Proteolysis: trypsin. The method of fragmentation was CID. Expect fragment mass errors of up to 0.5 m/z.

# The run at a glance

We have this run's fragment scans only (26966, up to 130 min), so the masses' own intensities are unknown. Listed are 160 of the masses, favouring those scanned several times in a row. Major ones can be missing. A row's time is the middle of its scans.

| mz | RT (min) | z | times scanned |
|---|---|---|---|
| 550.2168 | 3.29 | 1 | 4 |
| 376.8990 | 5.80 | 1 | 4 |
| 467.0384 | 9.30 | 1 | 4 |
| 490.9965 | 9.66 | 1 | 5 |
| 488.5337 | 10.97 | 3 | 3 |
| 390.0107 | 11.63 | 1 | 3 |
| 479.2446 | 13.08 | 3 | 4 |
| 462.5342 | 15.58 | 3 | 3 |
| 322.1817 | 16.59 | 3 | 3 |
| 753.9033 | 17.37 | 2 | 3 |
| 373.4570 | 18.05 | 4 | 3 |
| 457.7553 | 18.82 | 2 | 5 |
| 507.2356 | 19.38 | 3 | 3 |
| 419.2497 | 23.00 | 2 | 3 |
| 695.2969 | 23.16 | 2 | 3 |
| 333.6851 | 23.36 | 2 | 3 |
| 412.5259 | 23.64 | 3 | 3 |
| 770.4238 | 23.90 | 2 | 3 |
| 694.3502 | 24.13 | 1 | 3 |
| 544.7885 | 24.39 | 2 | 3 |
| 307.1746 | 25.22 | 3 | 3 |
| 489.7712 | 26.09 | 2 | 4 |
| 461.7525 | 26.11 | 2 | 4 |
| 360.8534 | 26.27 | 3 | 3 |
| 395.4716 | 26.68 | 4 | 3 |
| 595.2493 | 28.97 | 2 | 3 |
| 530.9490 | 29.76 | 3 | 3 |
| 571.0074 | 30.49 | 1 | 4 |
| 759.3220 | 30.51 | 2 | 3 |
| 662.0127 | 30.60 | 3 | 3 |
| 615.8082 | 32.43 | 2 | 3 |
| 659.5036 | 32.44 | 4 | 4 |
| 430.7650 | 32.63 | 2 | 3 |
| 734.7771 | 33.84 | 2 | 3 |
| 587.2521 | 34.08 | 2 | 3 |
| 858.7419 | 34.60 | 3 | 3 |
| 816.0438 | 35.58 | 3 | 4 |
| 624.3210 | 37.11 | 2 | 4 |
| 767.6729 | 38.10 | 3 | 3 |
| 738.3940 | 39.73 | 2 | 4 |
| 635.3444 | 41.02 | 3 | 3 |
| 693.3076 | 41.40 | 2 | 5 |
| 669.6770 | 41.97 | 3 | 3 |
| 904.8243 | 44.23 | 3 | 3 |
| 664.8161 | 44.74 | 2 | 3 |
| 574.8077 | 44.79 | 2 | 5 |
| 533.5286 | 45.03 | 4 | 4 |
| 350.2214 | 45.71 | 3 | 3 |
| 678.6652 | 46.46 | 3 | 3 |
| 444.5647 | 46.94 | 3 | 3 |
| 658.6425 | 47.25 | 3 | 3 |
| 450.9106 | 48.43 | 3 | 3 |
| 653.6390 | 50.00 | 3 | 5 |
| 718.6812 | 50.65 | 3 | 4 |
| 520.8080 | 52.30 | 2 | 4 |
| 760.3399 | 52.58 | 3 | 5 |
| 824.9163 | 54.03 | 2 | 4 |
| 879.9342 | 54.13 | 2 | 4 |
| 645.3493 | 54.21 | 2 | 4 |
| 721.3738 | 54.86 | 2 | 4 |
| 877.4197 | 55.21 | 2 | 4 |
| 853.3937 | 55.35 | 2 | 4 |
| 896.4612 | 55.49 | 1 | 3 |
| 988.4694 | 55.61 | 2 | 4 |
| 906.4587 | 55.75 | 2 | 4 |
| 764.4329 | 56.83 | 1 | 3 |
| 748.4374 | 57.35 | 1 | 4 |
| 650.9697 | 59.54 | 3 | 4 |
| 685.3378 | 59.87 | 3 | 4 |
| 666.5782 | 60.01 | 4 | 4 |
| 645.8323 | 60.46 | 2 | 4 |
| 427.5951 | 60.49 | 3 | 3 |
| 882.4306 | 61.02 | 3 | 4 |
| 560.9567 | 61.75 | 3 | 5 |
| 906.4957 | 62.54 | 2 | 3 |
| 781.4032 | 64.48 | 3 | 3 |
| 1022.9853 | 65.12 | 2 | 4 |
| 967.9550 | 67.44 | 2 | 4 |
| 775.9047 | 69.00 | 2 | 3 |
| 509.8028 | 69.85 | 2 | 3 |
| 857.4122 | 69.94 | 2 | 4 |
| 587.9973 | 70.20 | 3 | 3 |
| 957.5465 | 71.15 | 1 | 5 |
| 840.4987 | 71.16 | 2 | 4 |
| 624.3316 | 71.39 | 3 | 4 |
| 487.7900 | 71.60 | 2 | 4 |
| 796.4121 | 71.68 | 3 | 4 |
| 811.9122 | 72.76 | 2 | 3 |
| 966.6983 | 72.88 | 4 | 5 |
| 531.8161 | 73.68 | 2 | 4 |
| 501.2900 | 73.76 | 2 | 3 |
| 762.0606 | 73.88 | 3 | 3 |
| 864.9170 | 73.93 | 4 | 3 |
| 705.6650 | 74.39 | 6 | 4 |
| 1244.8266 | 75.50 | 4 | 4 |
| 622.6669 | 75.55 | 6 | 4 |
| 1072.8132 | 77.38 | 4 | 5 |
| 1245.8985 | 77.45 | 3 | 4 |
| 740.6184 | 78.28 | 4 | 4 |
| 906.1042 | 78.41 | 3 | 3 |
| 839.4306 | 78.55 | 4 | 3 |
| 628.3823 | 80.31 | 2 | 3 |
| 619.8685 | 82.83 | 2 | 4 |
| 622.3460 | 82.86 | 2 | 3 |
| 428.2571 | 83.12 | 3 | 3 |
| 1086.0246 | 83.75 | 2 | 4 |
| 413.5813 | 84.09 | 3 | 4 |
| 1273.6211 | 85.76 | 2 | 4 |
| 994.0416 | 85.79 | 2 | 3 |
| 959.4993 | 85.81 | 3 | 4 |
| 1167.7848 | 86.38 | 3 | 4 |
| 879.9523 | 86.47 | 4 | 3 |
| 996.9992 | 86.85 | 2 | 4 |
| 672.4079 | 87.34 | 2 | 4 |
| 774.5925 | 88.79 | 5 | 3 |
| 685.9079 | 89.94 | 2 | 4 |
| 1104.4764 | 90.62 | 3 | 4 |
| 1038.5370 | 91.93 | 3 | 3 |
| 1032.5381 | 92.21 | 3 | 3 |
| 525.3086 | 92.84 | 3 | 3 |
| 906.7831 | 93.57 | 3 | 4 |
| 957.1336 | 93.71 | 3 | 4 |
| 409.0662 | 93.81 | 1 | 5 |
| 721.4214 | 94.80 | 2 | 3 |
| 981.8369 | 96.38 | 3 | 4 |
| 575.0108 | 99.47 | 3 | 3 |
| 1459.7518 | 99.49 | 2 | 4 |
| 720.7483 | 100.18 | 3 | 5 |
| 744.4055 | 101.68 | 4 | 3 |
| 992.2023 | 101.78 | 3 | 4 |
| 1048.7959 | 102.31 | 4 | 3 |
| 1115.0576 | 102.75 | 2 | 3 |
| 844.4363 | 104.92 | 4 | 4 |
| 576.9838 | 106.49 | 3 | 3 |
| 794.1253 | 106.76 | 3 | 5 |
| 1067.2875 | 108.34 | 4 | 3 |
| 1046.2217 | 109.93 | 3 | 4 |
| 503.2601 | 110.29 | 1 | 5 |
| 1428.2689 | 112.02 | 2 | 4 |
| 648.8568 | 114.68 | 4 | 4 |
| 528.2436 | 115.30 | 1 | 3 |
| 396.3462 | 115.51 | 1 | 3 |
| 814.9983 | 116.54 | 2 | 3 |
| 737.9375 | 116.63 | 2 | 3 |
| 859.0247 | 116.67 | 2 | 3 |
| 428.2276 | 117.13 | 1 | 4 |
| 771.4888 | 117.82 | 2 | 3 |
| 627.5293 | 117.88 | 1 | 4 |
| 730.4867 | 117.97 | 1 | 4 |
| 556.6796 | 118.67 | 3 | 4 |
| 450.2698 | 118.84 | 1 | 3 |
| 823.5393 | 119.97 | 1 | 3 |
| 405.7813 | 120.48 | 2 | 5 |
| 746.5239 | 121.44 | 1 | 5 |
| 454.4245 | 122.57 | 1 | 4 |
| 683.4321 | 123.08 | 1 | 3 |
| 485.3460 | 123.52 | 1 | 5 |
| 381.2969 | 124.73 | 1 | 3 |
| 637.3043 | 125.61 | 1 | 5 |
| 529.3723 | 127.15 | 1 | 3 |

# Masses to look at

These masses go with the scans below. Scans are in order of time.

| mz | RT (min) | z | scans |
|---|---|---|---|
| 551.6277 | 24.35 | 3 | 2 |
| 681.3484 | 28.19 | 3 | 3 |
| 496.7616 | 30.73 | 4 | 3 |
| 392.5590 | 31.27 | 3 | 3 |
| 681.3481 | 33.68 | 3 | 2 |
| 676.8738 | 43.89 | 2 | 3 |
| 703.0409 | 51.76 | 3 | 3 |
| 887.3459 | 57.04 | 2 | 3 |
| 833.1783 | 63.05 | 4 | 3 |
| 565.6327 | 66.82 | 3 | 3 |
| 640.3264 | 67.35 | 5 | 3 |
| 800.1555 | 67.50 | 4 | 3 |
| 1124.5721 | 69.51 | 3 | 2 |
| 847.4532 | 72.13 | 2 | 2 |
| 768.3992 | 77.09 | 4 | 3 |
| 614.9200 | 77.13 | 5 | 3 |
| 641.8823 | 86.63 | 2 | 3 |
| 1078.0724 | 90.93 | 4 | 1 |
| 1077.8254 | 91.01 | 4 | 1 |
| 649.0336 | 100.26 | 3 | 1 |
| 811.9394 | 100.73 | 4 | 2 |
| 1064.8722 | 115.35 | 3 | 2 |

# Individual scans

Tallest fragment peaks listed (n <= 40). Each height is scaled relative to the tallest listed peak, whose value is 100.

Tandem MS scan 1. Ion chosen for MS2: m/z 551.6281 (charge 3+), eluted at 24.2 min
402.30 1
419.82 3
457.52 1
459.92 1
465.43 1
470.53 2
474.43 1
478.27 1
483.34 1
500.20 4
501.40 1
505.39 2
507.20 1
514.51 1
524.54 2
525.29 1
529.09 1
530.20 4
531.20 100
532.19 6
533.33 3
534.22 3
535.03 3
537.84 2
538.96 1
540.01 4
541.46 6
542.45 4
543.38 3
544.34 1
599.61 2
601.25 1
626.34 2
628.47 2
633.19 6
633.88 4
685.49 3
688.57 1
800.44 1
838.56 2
First choice: DAFYEVLKRENIR
Match probability: 65%
Other possibilities: other (prob. 35%)
Explained peaks: 531.20 = y4; 626.34 = b5; 419.82 = b7++; 532.19 = y4 13C

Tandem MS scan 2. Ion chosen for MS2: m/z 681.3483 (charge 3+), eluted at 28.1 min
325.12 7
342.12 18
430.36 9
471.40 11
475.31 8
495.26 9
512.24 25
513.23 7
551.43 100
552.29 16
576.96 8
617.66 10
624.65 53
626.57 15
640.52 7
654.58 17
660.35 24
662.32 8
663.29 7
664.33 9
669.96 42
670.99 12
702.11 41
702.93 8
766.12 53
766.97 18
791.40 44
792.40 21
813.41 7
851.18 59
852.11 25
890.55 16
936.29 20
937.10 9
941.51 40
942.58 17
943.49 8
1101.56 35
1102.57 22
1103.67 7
First choice: GNK[+42.0106]K[+42.0106]KPGM[+15.9949]PNVSNDLSQK
Match probability: 75%
Other possibilities: GNK[+42.0106]K[+42.0106]KP[+15.9949]GMPNVSNDLSQK (prob. 5%); other (prob. 20%)
Explained peaks, assuming the first: 475.31 = y4; 791.40 = y7; 890.55 = y8; 1101.56 = y10; 551.43 = y10++; 702.11 = y13++; 766.12 = y14++; 851.18 = y15++; 936.29 = y16++; 662.32 = y17+++; 342.12 = b3; 512.24 = b4; 640.52 = b5; 941.51 = b8; 471.40 = b8++; 576.96 = b10++; 626.57 = b11++; 669.96 = b12++; 325.12 = b3-NH3; 495.26 = b4-NH3; 624.65 = y11++ or y16+++; 513.23 = b4 13C; 792.40 = y7 13C; 942.58 = b8 13C; 1102.57 = y10 13C

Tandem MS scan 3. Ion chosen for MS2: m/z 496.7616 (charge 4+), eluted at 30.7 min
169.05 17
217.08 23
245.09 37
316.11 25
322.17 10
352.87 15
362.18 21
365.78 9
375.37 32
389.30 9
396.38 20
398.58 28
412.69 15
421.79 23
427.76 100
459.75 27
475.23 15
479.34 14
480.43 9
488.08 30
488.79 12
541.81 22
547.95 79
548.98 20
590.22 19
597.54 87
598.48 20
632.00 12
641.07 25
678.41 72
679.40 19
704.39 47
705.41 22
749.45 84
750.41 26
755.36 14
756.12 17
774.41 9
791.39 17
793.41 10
First choice: GNKK[+42.0106]KPGMPNVSNDLSQK
Match probability: 30%
Other possibilities: GNK[+42.0106]KKPGMPNVSNDLSQK (prob. 30%); GNKKK[+42.0106]PGMPNVSNDLSQK (prob. 25%); other (prob. 15%)
Explained peaks, assuming the first: 362.18 = y3; 475.23 = y4; 590.22 = y5; 704.39 = y6; 352.87 = y6++; 791.39 = y7; 396.38 = y7++; 547.95 = b10++; 365.78 = b10+++; 597.54 = b11++; 641.07 = b12++; 427.76 = b12+++; 755.36 = b14++; 774.41 = y7-NH3; 678.41 = b6-NH3; 632.00 = b12-H2O++; 679.40 = b6-NH3 13C; 705.41 = y6 13C

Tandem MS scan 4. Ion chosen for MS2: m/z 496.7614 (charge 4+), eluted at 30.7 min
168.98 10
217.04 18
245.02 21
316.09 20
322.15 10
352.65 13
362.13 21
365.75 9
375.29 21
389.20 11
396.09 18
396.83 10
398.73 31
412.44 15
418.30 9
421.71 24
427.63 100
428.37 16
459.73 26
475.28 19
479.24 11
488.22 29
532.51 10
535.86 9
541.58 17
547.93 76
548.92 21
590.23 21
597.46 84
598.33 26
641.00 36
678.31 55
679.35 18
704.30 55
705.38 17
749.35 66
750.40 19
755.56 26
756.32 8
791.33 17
First choice: GNKK[+42.0106]KPGMPNVSNDLSQK
Match probability: 30%
Other possibilities: GNK[+42.0106]KKPGMPNVSNDLSQK (prob. 30%); GNKKK[+42.0106]PGMPNVSNDLSQK (prob. 25%); other (prob. 15%)
Explained peaks, assuming the first: 362.13 = y3; 475.28 = y4; 590.23 = y5; 704.30 = y6; 352.65 = y6++; 791.33 = y7; 547.93 = b10++; 597.46 = b11++; 398.73 = b11+++; 641.00 = b12++; 427.63 = b12+++; 755.56 = b14++; 678.31 = b6-NH3; 679.35 = b6-NH3 13C; 705.38 = y6 13C

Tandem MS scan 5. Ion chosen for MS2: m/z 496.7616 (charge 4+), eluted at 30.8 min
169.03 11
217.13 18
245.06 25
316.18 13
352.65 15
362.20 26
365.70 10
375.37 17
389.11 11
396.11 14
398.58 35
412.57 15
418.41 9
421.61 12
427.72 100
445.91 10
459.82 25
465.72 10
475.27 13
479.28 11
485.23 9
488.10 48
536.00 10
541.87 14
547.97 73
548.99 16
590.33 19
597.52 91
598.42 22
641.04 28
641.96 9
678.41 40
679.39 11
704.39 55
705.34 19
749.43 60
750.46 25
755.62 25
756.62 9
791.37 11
First choice: GNKK[+42.0106]KPGMPNVSNDLSQK
Match probability: 30%
Other possibilities: GNK[+42.0106]KKPGMPNVSNDLSQK (prob. 30%); GNKKK[+42.0106]PGMPNVSNDLSQK (prob. 25%); [+42.0106]-GNKKKPGMPNVSNDLSQK (prob. 5%)
Explained peaks, assuming the first: 362.20 = y3; 475.27 = y4; 590.33 = y5; 704.39 = y6; 791.37 = y7; 445.91 = y8++; 547.97 = b10++; 597.52 = b11++; 398.58 = b11+++; 641.04 = b12++; 427.72 = b12+++; 755.62 = b14++; 678.41 = b6-NH3; 679.39 = b6-NH3 13C; 705.34 = y6 13C

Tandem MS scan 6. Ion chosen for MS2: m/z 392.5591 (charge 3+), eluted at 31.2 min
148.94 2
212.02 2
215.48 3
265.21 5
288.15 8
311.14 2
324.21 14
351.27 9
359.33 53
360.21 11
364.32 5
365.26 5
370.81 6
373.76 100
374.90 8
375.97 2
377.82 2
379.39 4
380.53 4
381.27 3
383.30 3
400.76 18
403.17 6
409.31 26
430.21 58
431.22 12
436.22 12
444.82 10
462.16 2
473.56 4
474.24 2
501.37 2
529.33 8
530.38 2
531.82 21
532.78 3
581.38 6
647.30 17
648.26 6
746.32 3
First choice: HLGAGPNVAAIR
Match probability: 99%
Explained peaks: 288.15 = y2; 359.33 = y3; 430.21 = y4; 529.33 = y5; 265.21 = y5++; 370.81 = y7++; 436.22 = b5; 647.30 = b7; 324.21 = b7++; 746.32 = b8; 373.76 = b8++; 409.31 = b9++; 444.82 = b10++; 501.37 = b11++; 351.27 = a4; 360.21 = y3 13C; 431.22 = y4 13C; 530.38 = y5 13C; 648.26 = b7 13C

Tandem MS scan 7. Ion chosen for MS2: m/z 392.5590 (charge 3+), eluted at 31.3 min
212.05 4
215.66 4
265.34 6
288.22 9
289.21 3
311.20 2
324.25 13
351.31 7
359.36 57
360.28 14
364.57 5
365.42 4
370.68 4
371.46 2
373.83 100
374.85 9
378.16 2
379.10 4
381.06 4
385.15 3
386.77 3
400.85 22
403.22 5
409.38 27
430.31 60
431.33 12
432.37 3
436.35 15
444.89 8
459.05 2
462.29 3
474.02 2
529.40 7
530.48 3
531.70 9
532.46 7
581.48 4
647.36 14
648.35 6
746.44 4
The same precursor as scan 6 and at about the same time. Shared peaks include scan 6's b8++, b9++, b10++, y2, y3, y4, y5 and y7++.
First choice: HLGAGPNVAAIR
Match probability: 99%
Explained peaks: 288.22 = y2; 359.36 = y3; 430.31 = y4; 215.66 = y4++; 529.40 = y5; 370.68 = y7++; 436.35 = b5; 647.36 = b7; 324.25 = b7++; 746.44 = b8; 373.83 = b8++; 409.38 = b9++; 444.89 = b10++; 360.28 = y3 13C; 431.33 = y4 13C; 530.48 = y5 13C; 648.35 = b7 13C

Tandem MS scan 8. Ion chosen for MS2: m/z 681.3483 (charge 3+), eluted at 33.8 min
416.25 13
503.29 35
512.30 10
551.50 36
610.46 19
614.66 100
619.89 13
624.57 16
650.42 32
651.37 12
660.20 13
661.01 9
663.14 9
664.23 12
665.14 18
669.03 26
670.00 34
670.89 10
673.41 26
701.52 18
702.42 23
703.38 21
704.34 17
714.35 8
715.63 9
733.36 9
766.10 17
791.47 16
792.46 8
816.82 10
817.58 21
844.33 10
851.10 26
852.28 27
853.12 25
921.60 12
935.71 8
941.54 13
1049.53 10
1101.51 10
First choice: GNK[+42.0106]K[+42.0106]KPGM[+15.9949]PNVSNDLSQK
Match probability: 30%
Other possibilities: other (prob. 70%)
Explained peaks: 791.47 = y7; 1101.51 = y10; 551.50 = y10++; 766.10 = y14++; 851.10 = y15++; 512.30 = b4; 941.54 = b8; 670.00 = b12++; 624.57 = y16+++ or y11++; 792.46 = y7 13C

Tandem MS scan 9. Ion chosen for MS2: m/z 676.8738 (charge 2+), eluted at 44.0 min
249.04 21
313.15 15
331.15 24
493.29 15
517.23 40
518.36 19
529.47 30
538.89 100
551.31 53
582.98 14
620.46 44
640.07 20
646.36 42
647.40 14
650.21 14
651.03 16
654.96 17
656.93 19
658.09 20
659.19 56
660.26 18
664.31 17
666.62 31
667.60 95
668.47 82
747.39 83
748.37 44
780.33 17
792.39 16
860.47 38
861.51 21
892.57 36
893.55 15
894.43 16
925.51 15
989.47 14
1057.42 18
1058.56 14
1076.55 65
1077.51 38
First choice: LYSELTETLRK
Match probability: 99%
Explained peaks: 517.23 = y4; 646.36 = y5; 747.39 = y6; 860.47 = y7; 989.47 = y8; 1076.55 = y9; 538.89 = y9++; 620.46 = y10++; 493.29 = b4; 249.04 = a2; 667.60 = prec-H2O++; 647.40 = y5 13C; 748.37 = y6 13C; 861.51 = y7 13C; 1077.51 = y9 13C

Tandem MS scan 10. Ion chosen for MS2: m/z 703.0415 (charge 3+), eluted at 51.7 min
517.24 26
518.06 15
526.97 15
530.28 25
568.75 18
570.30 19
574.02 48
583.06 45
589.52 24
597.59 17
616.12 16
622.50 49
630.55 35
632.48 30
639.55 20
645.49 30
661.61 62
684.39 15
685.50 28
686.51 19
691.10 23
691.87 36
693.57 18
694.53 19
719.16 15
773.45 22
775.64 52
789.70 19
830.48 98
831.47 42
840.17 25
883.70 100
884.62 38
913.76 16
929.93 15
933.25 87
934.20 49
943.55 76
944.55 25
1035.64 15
First choice: EIVSELDKHIIGQDNAK[+42.0106]R
Match probability: 99%
Explained peaks: 530.28 = y4; 773.45 = y6; 830.48 = y7; 943.55 = y8; 597.59 = y10++; 661.61 = y11++; 719.16 = y12++; 775.64 = y13++; 840.17 = y14++; 883.70 = y15++; 933.25 = y16++; 622.50 = y16+++; 583.06 = b10++; 639.55 = b11++; 789.70 = b14++; 574.02 = b10-H2O++; 630.55 = b11-H2O++; 831.47 = y7 13C; 944.55 = y8 13C

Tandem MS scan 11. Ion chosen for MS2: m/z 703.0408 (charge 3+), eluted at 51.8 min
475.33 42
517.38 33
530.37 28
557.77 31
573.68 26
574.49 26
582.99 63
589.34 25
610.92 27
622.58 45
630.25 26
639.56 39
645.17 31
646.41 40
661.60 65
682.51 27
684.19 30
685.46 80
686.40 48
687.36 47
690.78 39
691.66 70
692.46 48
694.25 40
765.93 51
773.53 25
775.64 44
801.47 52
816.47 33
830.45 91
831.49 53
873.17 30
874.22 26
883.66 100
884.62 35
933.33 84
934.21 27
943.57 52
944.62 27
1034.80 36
The same precursor as scan 10 and at about the same time. Shared peaks include that scan's y6, y7, y8, y11++, y13++, y15++, y16++ and y16+++.
First choice: EIVSELDKHIIGQDNAK[+42.0106]R
Match probability: 99%
Explained peaks: 530.37 = y4; 773.53 = y6; 830.45 = y7; 943.57 = y8; 661.60 = y11++; 775.64 = y13++; 883.66 = y15++; 933.33 = y16++; 622.58 = y16+++; 582.99 = b10++; 639.56 = b11++; 573.68 = b10-H2O++; 630.25 = b11-H2O++; 645.17 = y5 or b17+++; 831.49 = y7 13C; 944.62 = y8 13C

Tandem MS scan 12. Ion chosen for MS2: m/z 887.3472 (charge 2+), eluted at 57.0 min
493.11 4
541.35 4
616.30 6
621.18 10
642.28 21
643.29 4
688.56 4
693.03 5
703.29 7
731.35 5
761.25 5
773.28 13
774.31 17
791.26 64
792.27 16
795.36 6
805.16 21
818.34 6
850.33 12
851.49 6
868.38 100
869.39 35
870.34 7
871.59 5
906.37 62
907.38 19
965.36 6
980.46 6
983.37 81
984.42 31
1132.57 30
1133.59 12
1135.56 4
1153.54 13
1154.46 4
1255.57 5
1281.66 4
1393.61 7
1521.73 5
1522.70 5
First choice: TC[+57.0215]AC[+57.0215]QGLDPETC[+57.0215]GASF
Match probability: 99%
Explained peaks: 541.35 = y5; 642.28 = y6; 868.38 = y8; 983.37 = y9; 1153.54 = y11; 1281.66 = y12; 493.11 = b4; 621.18 = b5; 791.26 = b7; 906.37 = b8; 1132.57 = b10; 1393.61 = b12; 1521.73 = b14; 850.33 = y8-H2O; 965.36 = y9-H2O; 1135.56 = y11-H2O; 773.28 = b7-H2O; 774.31 = b7-NH3; 643.29 = y6 13C; 792.27 = b7 13C; 851.49 = y8-H2O 13C; 869.39 = y8 13C; 907.38 = b8 13C; 984.42 = y9 13C; 1133.59 = b10 13C; 1154.46 = y11 13C; 1522.70 = b14 13C

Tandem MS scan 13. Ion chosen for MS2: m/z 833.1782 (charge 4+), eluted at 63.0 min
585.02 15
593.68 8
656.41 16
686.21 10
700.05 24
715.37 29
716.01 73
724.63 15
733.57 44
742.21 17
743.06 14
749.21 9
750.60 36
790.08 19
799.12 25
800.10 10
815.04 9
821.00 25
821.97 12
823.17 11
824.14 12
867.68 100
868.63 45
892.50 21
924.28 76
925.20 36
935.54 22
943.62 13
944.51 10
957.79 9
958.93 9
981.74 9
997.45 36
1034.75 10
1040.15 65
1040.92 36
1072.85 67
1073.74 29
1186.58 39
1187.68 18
First choice: VLENAEGDRTTPSIIAYTQDGETLVGQPAKR
Match probability: 90%
Explained peaks: 700.05 = y13++; 750.60 = y14++; 867.68 = y16++; 924.28 = y17++; 1072.85 = y20++; 749.21 = y21+++; 892.50 = y25+++; 935.54 = y26+++; 1040.15 = y29+++; 1186.58 = b11; 686.21 = b13++; 799.12 = b15++; 790.08 = b15-H2O++; 656.41 = y6 or b6; 1187.68 = b11 13C

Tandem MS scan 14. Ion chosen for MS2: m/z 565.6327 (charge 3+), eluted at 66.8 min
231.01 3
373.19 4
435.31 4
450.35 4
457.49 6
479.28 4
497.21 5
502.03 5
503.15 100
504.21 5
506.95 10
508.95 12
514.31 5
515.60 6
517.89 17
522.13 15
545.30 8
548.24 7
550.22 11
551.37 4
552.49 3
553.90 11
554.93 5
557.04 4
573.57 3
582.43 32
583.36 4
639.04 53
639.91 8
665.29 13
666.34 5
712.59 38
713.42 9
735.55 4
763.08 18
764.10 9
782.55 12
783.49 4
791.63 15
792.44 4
First choice: LGTFLENRVN[+0.9840]DFLR
Match probability: 95%
Explained peaks: 435.31 = y3; 550.22 = y4; 665.29 = y5; 517.89 = y8++; 582.43 = y9++; 639.04 = y10++; 712.59 = y11++; 763.08 = y12++; 791.63 = y13++; 782.55 = y13-H2O++; 514.31 = b5-H2O; 506.95 = b9-H2O++; 508.95 = y8-H2O++ or y12+++; 551.37 = y4 13C; 666.34 = y5 13C

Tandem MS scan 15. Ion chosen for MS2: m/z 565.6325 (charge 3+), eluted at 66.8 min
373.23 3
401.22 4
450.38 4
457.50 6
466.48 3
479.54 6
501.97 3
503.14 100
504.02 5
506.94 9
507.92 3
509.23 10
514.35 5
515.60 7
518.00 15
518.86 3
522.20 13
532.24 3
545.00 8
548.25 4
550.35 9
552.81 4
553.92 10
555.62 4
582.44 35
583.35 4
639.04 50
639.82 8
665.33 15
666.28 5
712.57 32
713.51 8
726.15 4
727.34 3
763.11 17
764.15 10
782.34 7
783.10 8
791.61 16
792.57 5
The same precursor as scan 14 and at about the same time. Shared peaks include that scan's y4, y5, y8++, y9++, y10++, y11++, y12++ and y13++.
First choice: LGTFLENRVN[+0.9840]DFLR
Match probability: 95%
Explained peaks: 550.35 = y4; 665.33 = y5; 518.00 = y8++; 582.44 = y9++; 639.04 = y10++; 712.57 = y11++; 763.11 = y12++; 791.61 = y13++; 466.48 = b8++; 401.22 = b4-H2O; 514.35 = b5-H2O; 506.94 = b9-H2O++; 666.28 = y5 13C

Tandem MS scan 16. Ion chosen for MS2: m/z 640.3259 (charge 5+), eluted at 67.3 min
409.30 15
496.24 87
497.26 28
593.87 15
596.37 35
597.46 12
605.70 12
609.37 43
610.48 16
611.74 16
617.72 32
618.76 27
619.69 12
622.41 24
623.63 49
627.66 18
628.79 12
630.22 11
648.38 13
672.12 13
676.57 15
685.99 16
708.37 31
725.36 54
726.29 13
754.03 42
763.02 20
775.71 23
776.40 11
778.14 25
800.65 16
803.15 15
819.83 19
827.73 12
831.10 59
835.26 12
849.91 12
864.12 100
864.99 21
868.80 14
First choice: VSDVDEFGSVEAQEEKKRSGAIQVLSSFR
Match probability: 90%
Explained peaks: 409.30 = y3; 496.24 = y4; 609.37 = y5; 708.37 = y6; 831.10 = b23+++; 864.12 = b24+++; 497.26 = y4 13C; 610.48 = y5 13C

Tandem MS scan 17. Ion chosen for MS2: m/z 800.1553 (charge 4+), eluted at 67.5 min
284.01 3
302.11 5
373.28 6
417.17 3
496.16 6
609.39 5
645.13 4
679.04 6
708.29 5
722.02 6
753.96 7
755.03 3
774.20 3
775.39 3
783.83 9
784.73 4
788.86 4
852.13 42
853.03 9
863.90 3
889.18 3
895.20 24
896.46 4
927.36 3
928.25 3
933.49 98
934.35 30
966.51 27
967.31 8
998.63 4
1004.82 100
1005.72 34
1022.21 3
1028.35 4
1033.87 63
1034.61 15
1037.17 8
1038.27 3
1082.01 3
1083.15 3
The same neutral mass as scan 16, at another charge and at about the same time. The peaks in common include scan 16's y4, y5 and y6.
First choice: VSDVDEFGSVEAQEEKKRSGAIQVLSSFR
Match probability: 99%
Explained peaks: 496.16 = y4; 609.39 = y5; 708.29 = y6; 788.86 = y14++; 1082.01 = y19++; 783.83 = y21+++; 852.13 = y23+++; 895.20 = y24+++; 933.49 = y25+++; 966.51 = y26+++; 1004.82 = y27+++; 1033.87 = y28+++; 302.11 = b3; 645.13 = b6; 284.01 = b3-H2O; 774.20 = b7-H2O

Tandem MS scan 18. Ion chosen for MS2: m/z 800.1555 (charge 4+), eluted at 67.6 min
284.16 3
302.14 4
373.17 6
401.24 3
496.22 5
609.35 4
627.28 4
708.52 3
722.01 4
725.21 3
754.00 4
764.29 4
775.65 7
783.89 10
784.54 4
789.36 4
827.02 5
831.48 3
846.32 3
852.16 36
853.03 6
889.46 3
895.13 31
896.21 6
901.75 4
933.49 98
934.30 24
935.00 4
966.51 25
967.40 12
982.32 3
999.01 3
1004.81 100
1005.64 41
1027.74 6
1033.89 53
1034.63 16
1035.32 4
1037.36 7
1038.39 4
Same neutral mass as scan 16, in a different charge state and at about the same time. The peaks in common include scan 16's y4, y5 and y6.
First choice: VSDVDEFGSVEAQEEKKRSGAIQVLSSFR
Match probability: 99%
Explained peaks: 496.22 = y4; 609.35 = y5; 708.52 = y6; 982.32 = y17++; 783.89 = y21+++; 852.16 = y23+++; 895.13 = y24+++; 933.49 = y25+++; 966.51 = y26+++; 1004.81 = y27+++; 1033.89 = y28+++; 302.14 = b3; 401.24 = b4; 1035.32 = b10; 284.16 = b3-H2O; 627.28 = b6-H2O

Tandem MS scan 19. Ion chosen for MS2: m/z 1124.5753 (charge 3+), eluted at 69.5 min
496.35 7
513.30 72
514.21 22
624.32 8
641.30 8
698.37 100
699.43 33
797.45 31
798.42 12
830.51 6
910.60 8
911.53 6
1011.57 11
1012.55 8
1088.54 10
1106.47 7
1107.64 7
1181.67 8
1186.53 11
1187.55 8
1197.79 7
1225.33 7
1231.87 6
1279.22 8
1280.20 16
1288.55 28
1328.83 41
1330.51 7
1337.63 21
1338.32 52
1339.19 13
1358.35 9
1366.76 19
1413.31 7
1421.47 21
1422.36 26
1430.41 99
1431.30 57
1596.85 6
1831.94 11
First choice: VLENAEGDRTTPSIIAYTQDGETLVGQPAK[+42.0106]R
Match probability: 90%
Explained peaks: 513.30 = y4; 641.30 = y5; 698.37 = y6; 797.45 = y7; 910.60 = y8; 1011.57 = y9; 1197.79 = y11; 1330.51 = y24++; 1186.53 = b11; 1596.85 = b15; 1231.87 = b23++; 1288.55 = b24++; 1337.63 = b25++; 1430.41 = b27++; 496.35 = y4-NH3; 624.32 = y5-NH3; 1107.64 = b21-H2O++; 1279.22 = b24-H2O++; 1328.83 = b25-H2O++; 1421.47 = b27-H2O++; 514.21 = y4 13C; 699.43 = y6 13C; 798.42 = y7 13C; 1012.55 = y9 13C; 1187.55 = b11 13C

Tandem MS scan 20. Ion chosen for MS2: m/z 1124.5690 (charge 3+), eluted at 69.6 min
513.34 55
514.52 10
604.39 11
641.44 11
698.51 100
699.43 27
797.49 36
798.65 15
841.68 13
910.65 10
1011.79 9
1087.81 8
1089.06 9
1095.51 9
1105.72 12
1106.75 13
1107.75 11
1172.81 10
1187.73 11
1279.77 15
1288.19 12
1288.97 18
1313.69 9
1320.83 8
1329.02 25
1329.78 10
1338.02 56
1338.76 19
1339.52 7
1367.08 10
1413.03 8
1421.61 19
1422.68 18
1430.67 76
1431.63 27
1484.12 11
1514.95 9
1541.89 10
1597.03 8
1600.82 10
The same precursor as scan 19 and at about the same time. The peaks in common include that scan's b25++, b27++, y4, y5, y6, y7, y8 and y9.
First choice: VLENAEGDRTTPSIIAYTQDGETLVGQPAK[+42.0106]R
Match probability: 90%
Explained peaks: 513.34 = y4; 641.44 = y5; 698.51 = y6; 797.49 = y7; 910.65 = y8; 1011.79 = y9; 1541.89 = y14; 1597.03 = b15; 1288.19 = b24++; 1338.02 = b25++; 1430.67 = b27++; 514.52 = y4 13C; 699.43 = y6 13C; 798.65 = y7 13C

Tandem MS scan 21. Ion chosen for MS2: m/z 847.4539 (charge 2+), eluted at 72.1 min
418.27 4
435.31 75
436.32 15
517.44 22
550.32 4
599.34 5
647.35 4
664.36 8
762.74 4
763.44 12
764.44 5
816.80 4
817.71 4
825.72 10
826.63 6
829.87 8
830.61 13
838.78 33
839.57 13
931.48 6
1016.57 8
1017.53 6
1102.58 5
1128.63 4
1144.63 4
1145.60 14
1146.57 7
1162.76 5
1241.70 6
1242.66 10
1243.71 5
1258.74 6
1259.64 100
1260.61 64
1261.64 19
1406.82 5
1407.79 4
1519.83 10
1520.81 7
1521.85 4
Against scan 14, this peptide measures about 0.98 Da lighter. The peaks in common include that scan's y3, y4 and y8++.
First choice: LGTFLENRVNDFLR
Match probability: 99%
Explained peaks: 435.31 = y3; 550.32 = y4; 664.36 = y5; 763.44 = y6; 517.44 = y8++; 1162.76 = y9; 931.48 = b8; 1259.64 = b11; 1406.82 = b12; 1519.83 = b13; 418.27 = y3-NH3; 647.35 = y5-NH3; 1016.57 = y8-NH3; 1145.60 = y9-NH3; 1258.74 = y10-NH3; 1241.70 = b11-H2O; 1242.66 = b11-NH3; 838.78 = prec-H2O++; 436.32 = y3 13C; 764.44 = y6 13C; 1017.53 = y8-NH3 13C; 1146.57 = y9-NH3 13C; 1243.71 = b11-NH3 13C; 1260.61 = b11 13C; 1407.79 = b12 13C; 1520.81 = b13 13C

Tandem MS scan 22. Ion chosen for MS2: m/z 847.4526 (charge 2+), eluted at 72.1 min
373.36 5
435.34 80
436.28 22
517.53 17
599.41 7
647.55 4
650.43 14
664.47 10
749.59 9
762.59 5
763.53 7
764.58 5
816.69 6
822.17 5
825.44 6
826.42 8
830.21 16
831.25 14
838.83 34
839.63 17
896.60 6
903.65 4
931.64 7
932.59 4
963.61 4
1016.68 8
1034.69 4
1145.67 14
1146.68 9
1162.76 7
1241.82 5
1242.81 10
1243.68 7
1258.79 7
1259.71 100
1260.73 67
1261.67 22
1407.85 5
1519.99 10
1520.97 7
The same precursor as scan 21 and at about the same time. Shared peaks include that scan's b8, b11, b13, y3, y5, y6, y8++ and y9.
First choice: LGTFLENRVNDFLR
Match probability: 99%
Explained peaks: 435.34 = y3; 664.47 = y5; 763.53 = y6; 517.53 = y8++; 1162.76 = y9; 762.59 = y12++; 931.64 = b8; 1259.71 = b11; 1519.99 = b13; 647.55 = y5-NH3; 1016.68 = y8-NH3; 1145.67 = y9-NH3; 1258.79 = y10-NH3; 1241.82 = b11-H2O; 1242.81 = b11-NH3; 903.65 = a8; 838.83 = prec-H2O++; 436.28 = y3 13C; 764.58 = y6 13C; 932.59 = b8 13C; 1146.68 = y9-NH3 13C; 1243.68 = b11-NH3 13C; 1260.73 = b11 13C; 1520.97 = b13 13C

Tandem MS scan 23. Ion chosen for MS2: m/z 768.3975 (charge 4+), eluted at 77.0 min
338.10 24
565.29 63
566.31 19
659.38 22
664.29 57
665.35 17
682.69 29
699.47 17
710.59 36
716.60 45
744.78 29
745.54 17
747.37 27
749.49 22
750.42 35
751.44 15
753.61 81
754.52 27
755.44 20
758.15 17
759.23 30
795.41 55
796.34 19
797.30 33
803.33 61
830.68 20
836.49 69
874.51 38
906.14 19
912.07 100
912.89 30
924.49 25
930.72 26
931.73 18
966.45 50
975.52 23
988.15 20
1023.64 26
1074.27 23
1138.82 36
First choice: KIYADKLEQEKVATLEDATEMVNLYR
Match probability: 90%
Explained peaks: 338.10 = y2; 565.29 = y4; 664.29 = y5; 795.41 = y6; 924.49 = y7; 747.37 = y19+++; 759.23 = b13++; 930.72 = b16++; 988.15 = b17++; 659.38 = b17+++; 1023.64 = b18++; 682.69 = b18+++; 1074.27 = b19++; 716.60 = b19+++; 1138.82 = b20++; 803.33 = b21+++; 912.07 = b24+++; 966.45 = b25+++; 566.31 = y4 13C; 665.35 = y5 13C; 796.34 = y6 13C

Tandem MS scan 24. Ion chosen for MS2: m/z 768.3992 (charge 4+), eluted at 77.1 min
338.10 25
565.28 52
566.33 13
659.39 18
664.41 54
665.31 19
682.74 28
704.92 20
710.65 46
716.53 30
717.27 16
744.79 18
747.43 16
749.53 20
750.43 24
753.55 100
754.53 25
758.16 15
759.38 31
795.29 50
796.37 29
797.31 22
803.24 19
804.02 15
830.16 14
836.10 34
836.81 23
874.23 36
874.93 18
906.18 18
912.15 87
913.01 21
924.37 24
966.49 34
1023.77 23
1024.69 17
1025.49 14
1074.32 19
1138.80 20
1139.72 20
The same precursor as scan 23 and at about the same time. Recurring here: that scan's b21+++, b24+++, b25+++, y2, y4, y5, y6 and y7.
First choice: KIYADKLEQEKVATLEDATEMVNLYR
Match probability: 90%
Explained peaks: 338.10 = y2; 565.28 = y4; 664.41 = y5; 795.29 = y6; 924.37 = y7; 1023.77 = b18++; 682.74 = b18+++; 1074.32 = b19++; 716.53 = b19+++; 1138.80 = b20++; 803.24 = b21+++; 836.10 = b22+++; 874.23 = b23+++; 912.15 = b24+++; 966.49 = b25+++; 759.38 = b13++ or b20+++; 566.33 = y4 13C; 665.31 = y5 13C; 796.37 = y6 13C

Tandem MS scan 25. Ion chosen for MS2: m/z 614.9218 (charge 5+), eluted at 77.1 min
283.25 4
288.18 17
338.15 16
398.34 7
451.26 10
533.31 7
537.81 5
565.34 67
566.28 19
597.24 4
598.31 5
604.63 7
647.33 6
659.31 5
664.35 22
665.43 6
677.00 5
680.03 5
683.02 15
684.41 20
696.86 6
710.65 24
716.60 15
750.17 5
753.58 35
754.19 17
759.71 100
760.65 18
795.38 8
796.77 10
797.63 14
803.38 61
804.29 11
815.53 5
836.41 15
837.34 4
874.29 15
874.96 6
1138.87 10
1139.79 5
Same neutral mass as scan 24, at another charge and at about the same time. The peaks in common include that scan's b20++, b21+++, b22+++, b23+++, y2, y4, y5 and y6.
First choice: KIYADKLEQEKVATLEDATEMVNLYR
Match probability: 90%
Explained peaks: 338.15 = y2; 451.26 = y3; 565.34 = y4; 283.25 = y4++; 664.35 = y5; 795.38 = y6; 398.34 = y6++; 683.02 = b18+++; 716.60 = b19+++; 1138.87 = b20++; 759.71 = b20+++; 803.38 = b21+++; 836.41 = b22+++; 874.29 = b23+++; 647.33 = y5-NH3; 815.53 = b7-NH3; 566.28 = y4 13C; 665.43 = y5 13C

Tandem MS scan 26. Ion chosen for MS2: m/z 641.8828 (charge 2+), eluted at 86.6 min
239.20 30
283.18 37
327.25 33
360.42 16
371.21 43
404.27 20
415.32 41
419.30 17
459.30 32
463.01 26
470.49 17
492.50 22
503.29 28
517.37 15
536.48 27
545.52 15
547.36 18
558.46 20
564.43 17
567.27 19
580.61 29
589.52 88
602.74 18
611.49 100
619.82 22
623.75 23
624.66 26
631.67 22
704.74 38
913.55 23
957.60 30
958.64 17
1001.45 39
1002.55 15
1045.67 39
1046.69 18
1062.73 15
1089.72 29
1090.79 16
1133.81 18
First choice: no peptide assigned

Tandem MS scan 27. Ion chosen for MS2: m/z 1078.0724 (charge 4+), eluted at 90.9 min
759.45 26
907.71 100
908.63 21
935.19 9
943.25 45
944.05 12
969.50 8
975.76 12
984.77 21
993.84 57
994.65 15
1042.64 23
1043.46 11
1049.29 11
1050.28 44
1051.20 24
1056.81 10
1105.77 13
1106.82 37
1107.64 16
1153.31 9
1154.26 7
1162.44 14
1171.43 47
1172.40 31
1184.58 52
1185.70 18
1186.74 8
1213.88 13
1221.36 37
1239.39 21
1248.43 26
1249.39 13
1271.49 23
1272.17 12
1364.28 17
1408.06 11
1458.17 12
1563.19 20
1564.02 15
First choice: VDRQPYPLSQPLTSGQTVEIITAPGARPNAAWLNFVVSSK picked at isotope +1
Match probability: 50%
Other possibilities: VDRQPYPLSQPLTSGQTVEIITAPGARPNAAWLN[+0.9840]FVVSSK (prob. 20%); VDRQPYPLSQPLTSGQTVEIITAPGARPN[+0.9840]AAWLNFVVSSK (prob. 15%); other (prob. 15%)
Explained peaks, assuming the first: 907.71 = y17++; 943.25 = y18++; 993.84 = y19++; 1050.28 = y20++; 1106.82 = y21++; 1171.43 = y22++; 1271.49 = y24++; 1458.17 = y28++; 1563.19 = y30++; 759.45 = b6; 969.50 = b8; 1184.58 = b10; 935.19 = b17++; 984.77 = b18++; 1049.29 = b19++; 1105.77 = b20++; 1248.43 = b23++; 1153.31 = b21-H2O++; 1162.44 = b21++ or y22-H2O++; 1185.70 = b10 13C

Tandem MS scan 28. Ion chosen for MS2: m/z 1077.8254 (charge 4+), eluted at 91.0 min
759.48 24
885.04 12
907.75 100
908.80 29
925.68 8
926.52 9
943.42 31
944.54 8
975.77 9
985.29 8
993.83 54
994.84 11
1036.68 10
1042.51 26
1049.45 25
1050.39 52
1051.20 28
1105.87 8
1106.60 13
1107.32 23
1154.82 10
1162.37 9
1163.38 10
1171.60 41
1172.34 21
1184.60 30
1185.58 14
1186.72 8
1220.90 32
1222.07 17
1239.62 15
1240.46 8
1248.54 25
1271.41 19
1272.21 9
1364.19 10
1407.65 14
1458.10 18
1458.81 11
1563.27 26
First choice: VDRQPYPLSQPLTSGQTVEIITAPGARPNAAWLNFVVSSK
Match probability: 90%
Explained peaks: 907.75 = y17++; 943.42 = y18++; 993.83 = y19++; 1050.39 = y20++; 1106.60 = y21++; 1171.60 = y22++; 1220.90 = y23++; 1271.41 = y24++; 1364.19 = y26++; 1407.65 = y27++; 1458.10 = y28++; 1563.27 = y30++; 1042.51 = y30+++; 759.48 = b6; 1184.60 = b10; 1049.45 = b19++; 1105.87 = b20++; 1248.54 = b23++; 1162.37 = b21++ or y22-H2O++; 1185.58 = b10 13C

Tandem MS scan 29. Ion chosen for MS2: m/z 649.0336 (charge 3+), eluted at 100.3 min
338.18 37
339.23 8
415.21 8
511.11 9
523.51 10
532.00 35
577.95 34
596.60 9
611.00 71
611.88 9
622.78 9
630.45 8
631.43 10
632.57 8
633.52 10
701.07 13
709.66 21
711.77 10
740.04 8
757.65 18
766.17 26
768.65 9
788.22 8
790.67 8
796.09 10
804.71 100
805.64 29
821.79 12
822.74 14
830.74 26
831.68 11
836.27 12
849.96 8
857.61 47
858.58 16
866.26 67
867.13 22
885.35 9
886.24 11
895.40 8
First choice: DVAEILLEGLRRLEYR
Match probability: 99%
Explained peaks: 338.18 = y2; 532.00 = y8++; 709.66 = y11++; 766.17 = y12++; 830.74 = y13++; 866.26 = y14++; 577.95 = y14+++; 611.00 = y15+++; 415.21 = b4; 740.04 = b13++; 804.71 = b14++; 886.24 = b15++; 596.60 = y9++ or b11-H2O++

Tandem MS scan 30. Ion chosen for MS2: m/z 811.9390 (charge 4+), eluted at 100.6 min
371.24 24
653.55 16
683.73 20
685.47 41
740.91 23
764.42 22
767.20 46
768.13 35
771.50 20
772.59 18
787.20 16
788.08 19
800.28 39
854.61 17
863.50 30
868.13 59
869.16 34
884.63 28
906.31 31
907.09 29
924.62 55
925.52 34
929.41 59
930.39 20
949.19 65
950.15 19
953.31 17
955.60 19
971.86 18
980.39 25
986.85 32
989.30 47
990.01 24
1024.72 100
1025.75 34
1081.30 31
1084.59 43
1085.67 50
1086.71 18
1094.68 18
First choice: SAEIKELLAEIAELSDKVTFKEDNSLPVR
Match probability: 99%
Explained peaks: 371.24 = y3; 685.47 = y6; 800.28 = y7; 929.41 = y8; 653.55 = y11++; 868.13 = y15++; 924.62 = y16++; 989.30 = y17++; 1024.72 = y18++; 683.73 = y18+++; 1081.30 = y19++; 764.42 = y20+++; 788.08 = y21+++; 863.50 = y23+++; 906.31 = y24+++; 949.19 = y25+++; 986.85 = y26+++; 771.50 = b7; 884.63 = b8; 955.60 = b9; 1084.59 = b10; 1094.68 = b20++; 930.39 = y8 13C

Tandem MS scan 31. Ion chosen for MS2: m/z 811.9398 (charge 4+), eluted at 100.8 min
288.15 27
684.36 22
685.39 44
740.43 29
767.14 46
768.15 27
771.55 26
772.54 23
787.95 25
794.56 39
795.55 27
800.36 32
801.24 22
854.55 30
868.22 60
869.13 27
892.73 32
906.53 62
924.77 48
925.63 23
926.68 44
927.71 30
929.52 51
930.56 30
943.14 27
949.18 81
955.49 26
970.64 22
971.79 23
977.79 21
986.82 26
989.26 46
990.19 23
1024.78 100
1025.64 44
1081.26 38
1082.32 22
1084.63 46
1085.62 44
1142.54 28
The same precursor as scan 30 and at about the same time. Recurring here: that scan's y16++, y17++, y18++, y19++, y21+++, y24+++, y25+++ and y26+++.
First choice: SAEIKELLAEIAELSDKVTFKEDNSLPVR
Match probability: 99%
Explained peaks: 685.39 = y6; 800.36 = y7; 929.52 = y8; 767.14 = y13++; 868.22 = y15++; 924.77 = y16++; 989.26 = y17++; 1024.78 = y18++; 1081.26 = y19++; 787.95 = y21+++; 906.53 = y24+++; 949.18 = y25+++; 986.82 = y26+++; 288.15 = b3; 771.55 = b7; 955.49 = b9; 1084.63 = b10; 970.64 = b18++; 801.24 = y7 13C; 930.56 = y8 13C

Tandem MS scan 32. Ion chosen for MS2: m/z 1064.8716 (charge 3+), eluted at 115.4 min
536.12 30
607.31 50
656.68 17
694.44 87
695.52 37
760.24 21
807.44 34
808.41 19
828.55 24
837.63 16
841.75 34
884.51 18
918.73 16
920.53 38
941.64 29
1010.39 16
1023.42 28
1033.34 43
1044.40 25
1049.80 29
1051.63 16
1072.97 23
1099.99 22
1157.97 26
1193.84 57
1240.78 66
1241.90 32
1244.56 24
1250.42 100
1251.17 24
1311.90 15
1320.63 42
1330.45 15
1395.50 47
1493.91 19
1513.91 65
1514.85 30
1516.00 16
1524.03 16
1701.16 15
First choice: SITK[+42.0106]DQIIEAVAAMSVMDVVELISAMEEK
Match probability: 98%
Explained peaks: 607.31 = y5; 694.44 = y6; 807.44 = y7; 920.53 = y8; 1049.80 = y9; 1493.91 = y13; 828.55 = b7; 941.64 = b8; 536.12 = b9++; 1240.78 = b11; 1311.90 = b12; 656.68 = b12++; 1513.91 = b14; 1023.42 = b19++; 1072.97 = b20++; 1193.84 = b22++; 1250.42 = b23++; 1524.03 = b28++; 841.75 = b16-H2O++; 695.52 = y6 13C; 808.41 = y7 13C; 1241.90 = b11 13C; 1514.85 = b14 13C

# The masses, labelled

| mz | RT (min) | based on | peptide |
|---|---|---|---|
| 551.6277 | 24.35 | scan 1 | DAFYEVLKRENIR (uncertain) |
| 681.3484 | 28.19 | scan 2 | GNK[+42.0106]K[+42.0106]KPGM[+15.9949]PNVSNDLSQK (site uncertain) |
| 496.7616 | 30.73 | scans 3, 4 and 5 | GNKK[+42.0106]KPGMPNVSNDLSQK (site uncertain) |
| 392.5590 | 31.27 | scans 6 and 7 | HLGAGPNVAAIR |
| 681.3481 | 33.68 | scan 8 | GNK[+42.0106]K[+42.0106]KPGM[+15.9949]PNVSNDLSQK (only a guess) |
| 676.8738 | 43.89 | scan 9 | LYSELTETLRK |
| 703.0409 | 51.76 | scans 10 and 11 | EIVSELDKHIIGQDNAK[+42.0106]R |
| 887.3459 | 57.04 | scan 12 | TC[+57.0215]AC[+57.0215]QGLDPETC[+57.0215]GASF |
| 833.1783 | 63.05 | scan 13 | VLENAEGDRTTPSIIAYTQDGETLVGQPAKR |
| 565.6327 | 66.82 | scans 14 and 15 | LGTFLENRVN[+0.9840]DFLR |
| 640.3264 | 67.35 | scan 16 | VSDVDEFGSVEAQEEKKRSGAIQVLSSFR |
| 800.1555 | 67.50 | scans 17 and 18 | VSDVDEFGSVEAQEEKKRSGAIQVLSSFR |
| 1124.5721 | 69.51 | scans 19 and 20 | VLENAEGDRTTPSIIAYTQDGETLVGQPAK[+42.0106]R |
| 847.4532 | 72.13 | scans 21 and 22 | LGTFLENRVNDFLR |
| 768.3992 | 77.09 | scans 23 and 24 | KIYADKLEQEKVATLEDATEMVNLYR |
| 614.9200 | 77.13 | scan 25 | KIYADKLEQEKVATLEDATEMVNLYR |
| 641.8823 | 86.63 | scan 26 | unlabelled |
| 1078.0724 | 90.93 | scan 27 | VDRQPYPLSQPLTSGQTVEIITAPGARPNAAWLNFVVSSK picked at isotope +1 (uncertain) |
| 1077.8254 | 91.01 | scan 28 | VDRQPYPLSQPLTSGQTVEIITAPGARPNAAWLNFVVSSK |
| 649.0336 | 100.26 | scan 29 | DVAEILLEGLRRLEYR |
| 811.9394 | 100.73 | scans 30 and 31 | SAEIKELLAEIAELSDKVTFKEDNSLPVR |
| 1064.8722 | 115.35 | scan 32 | SITK[+42.0106]DQIIEAVAAMSVMDVVELISAMEEK |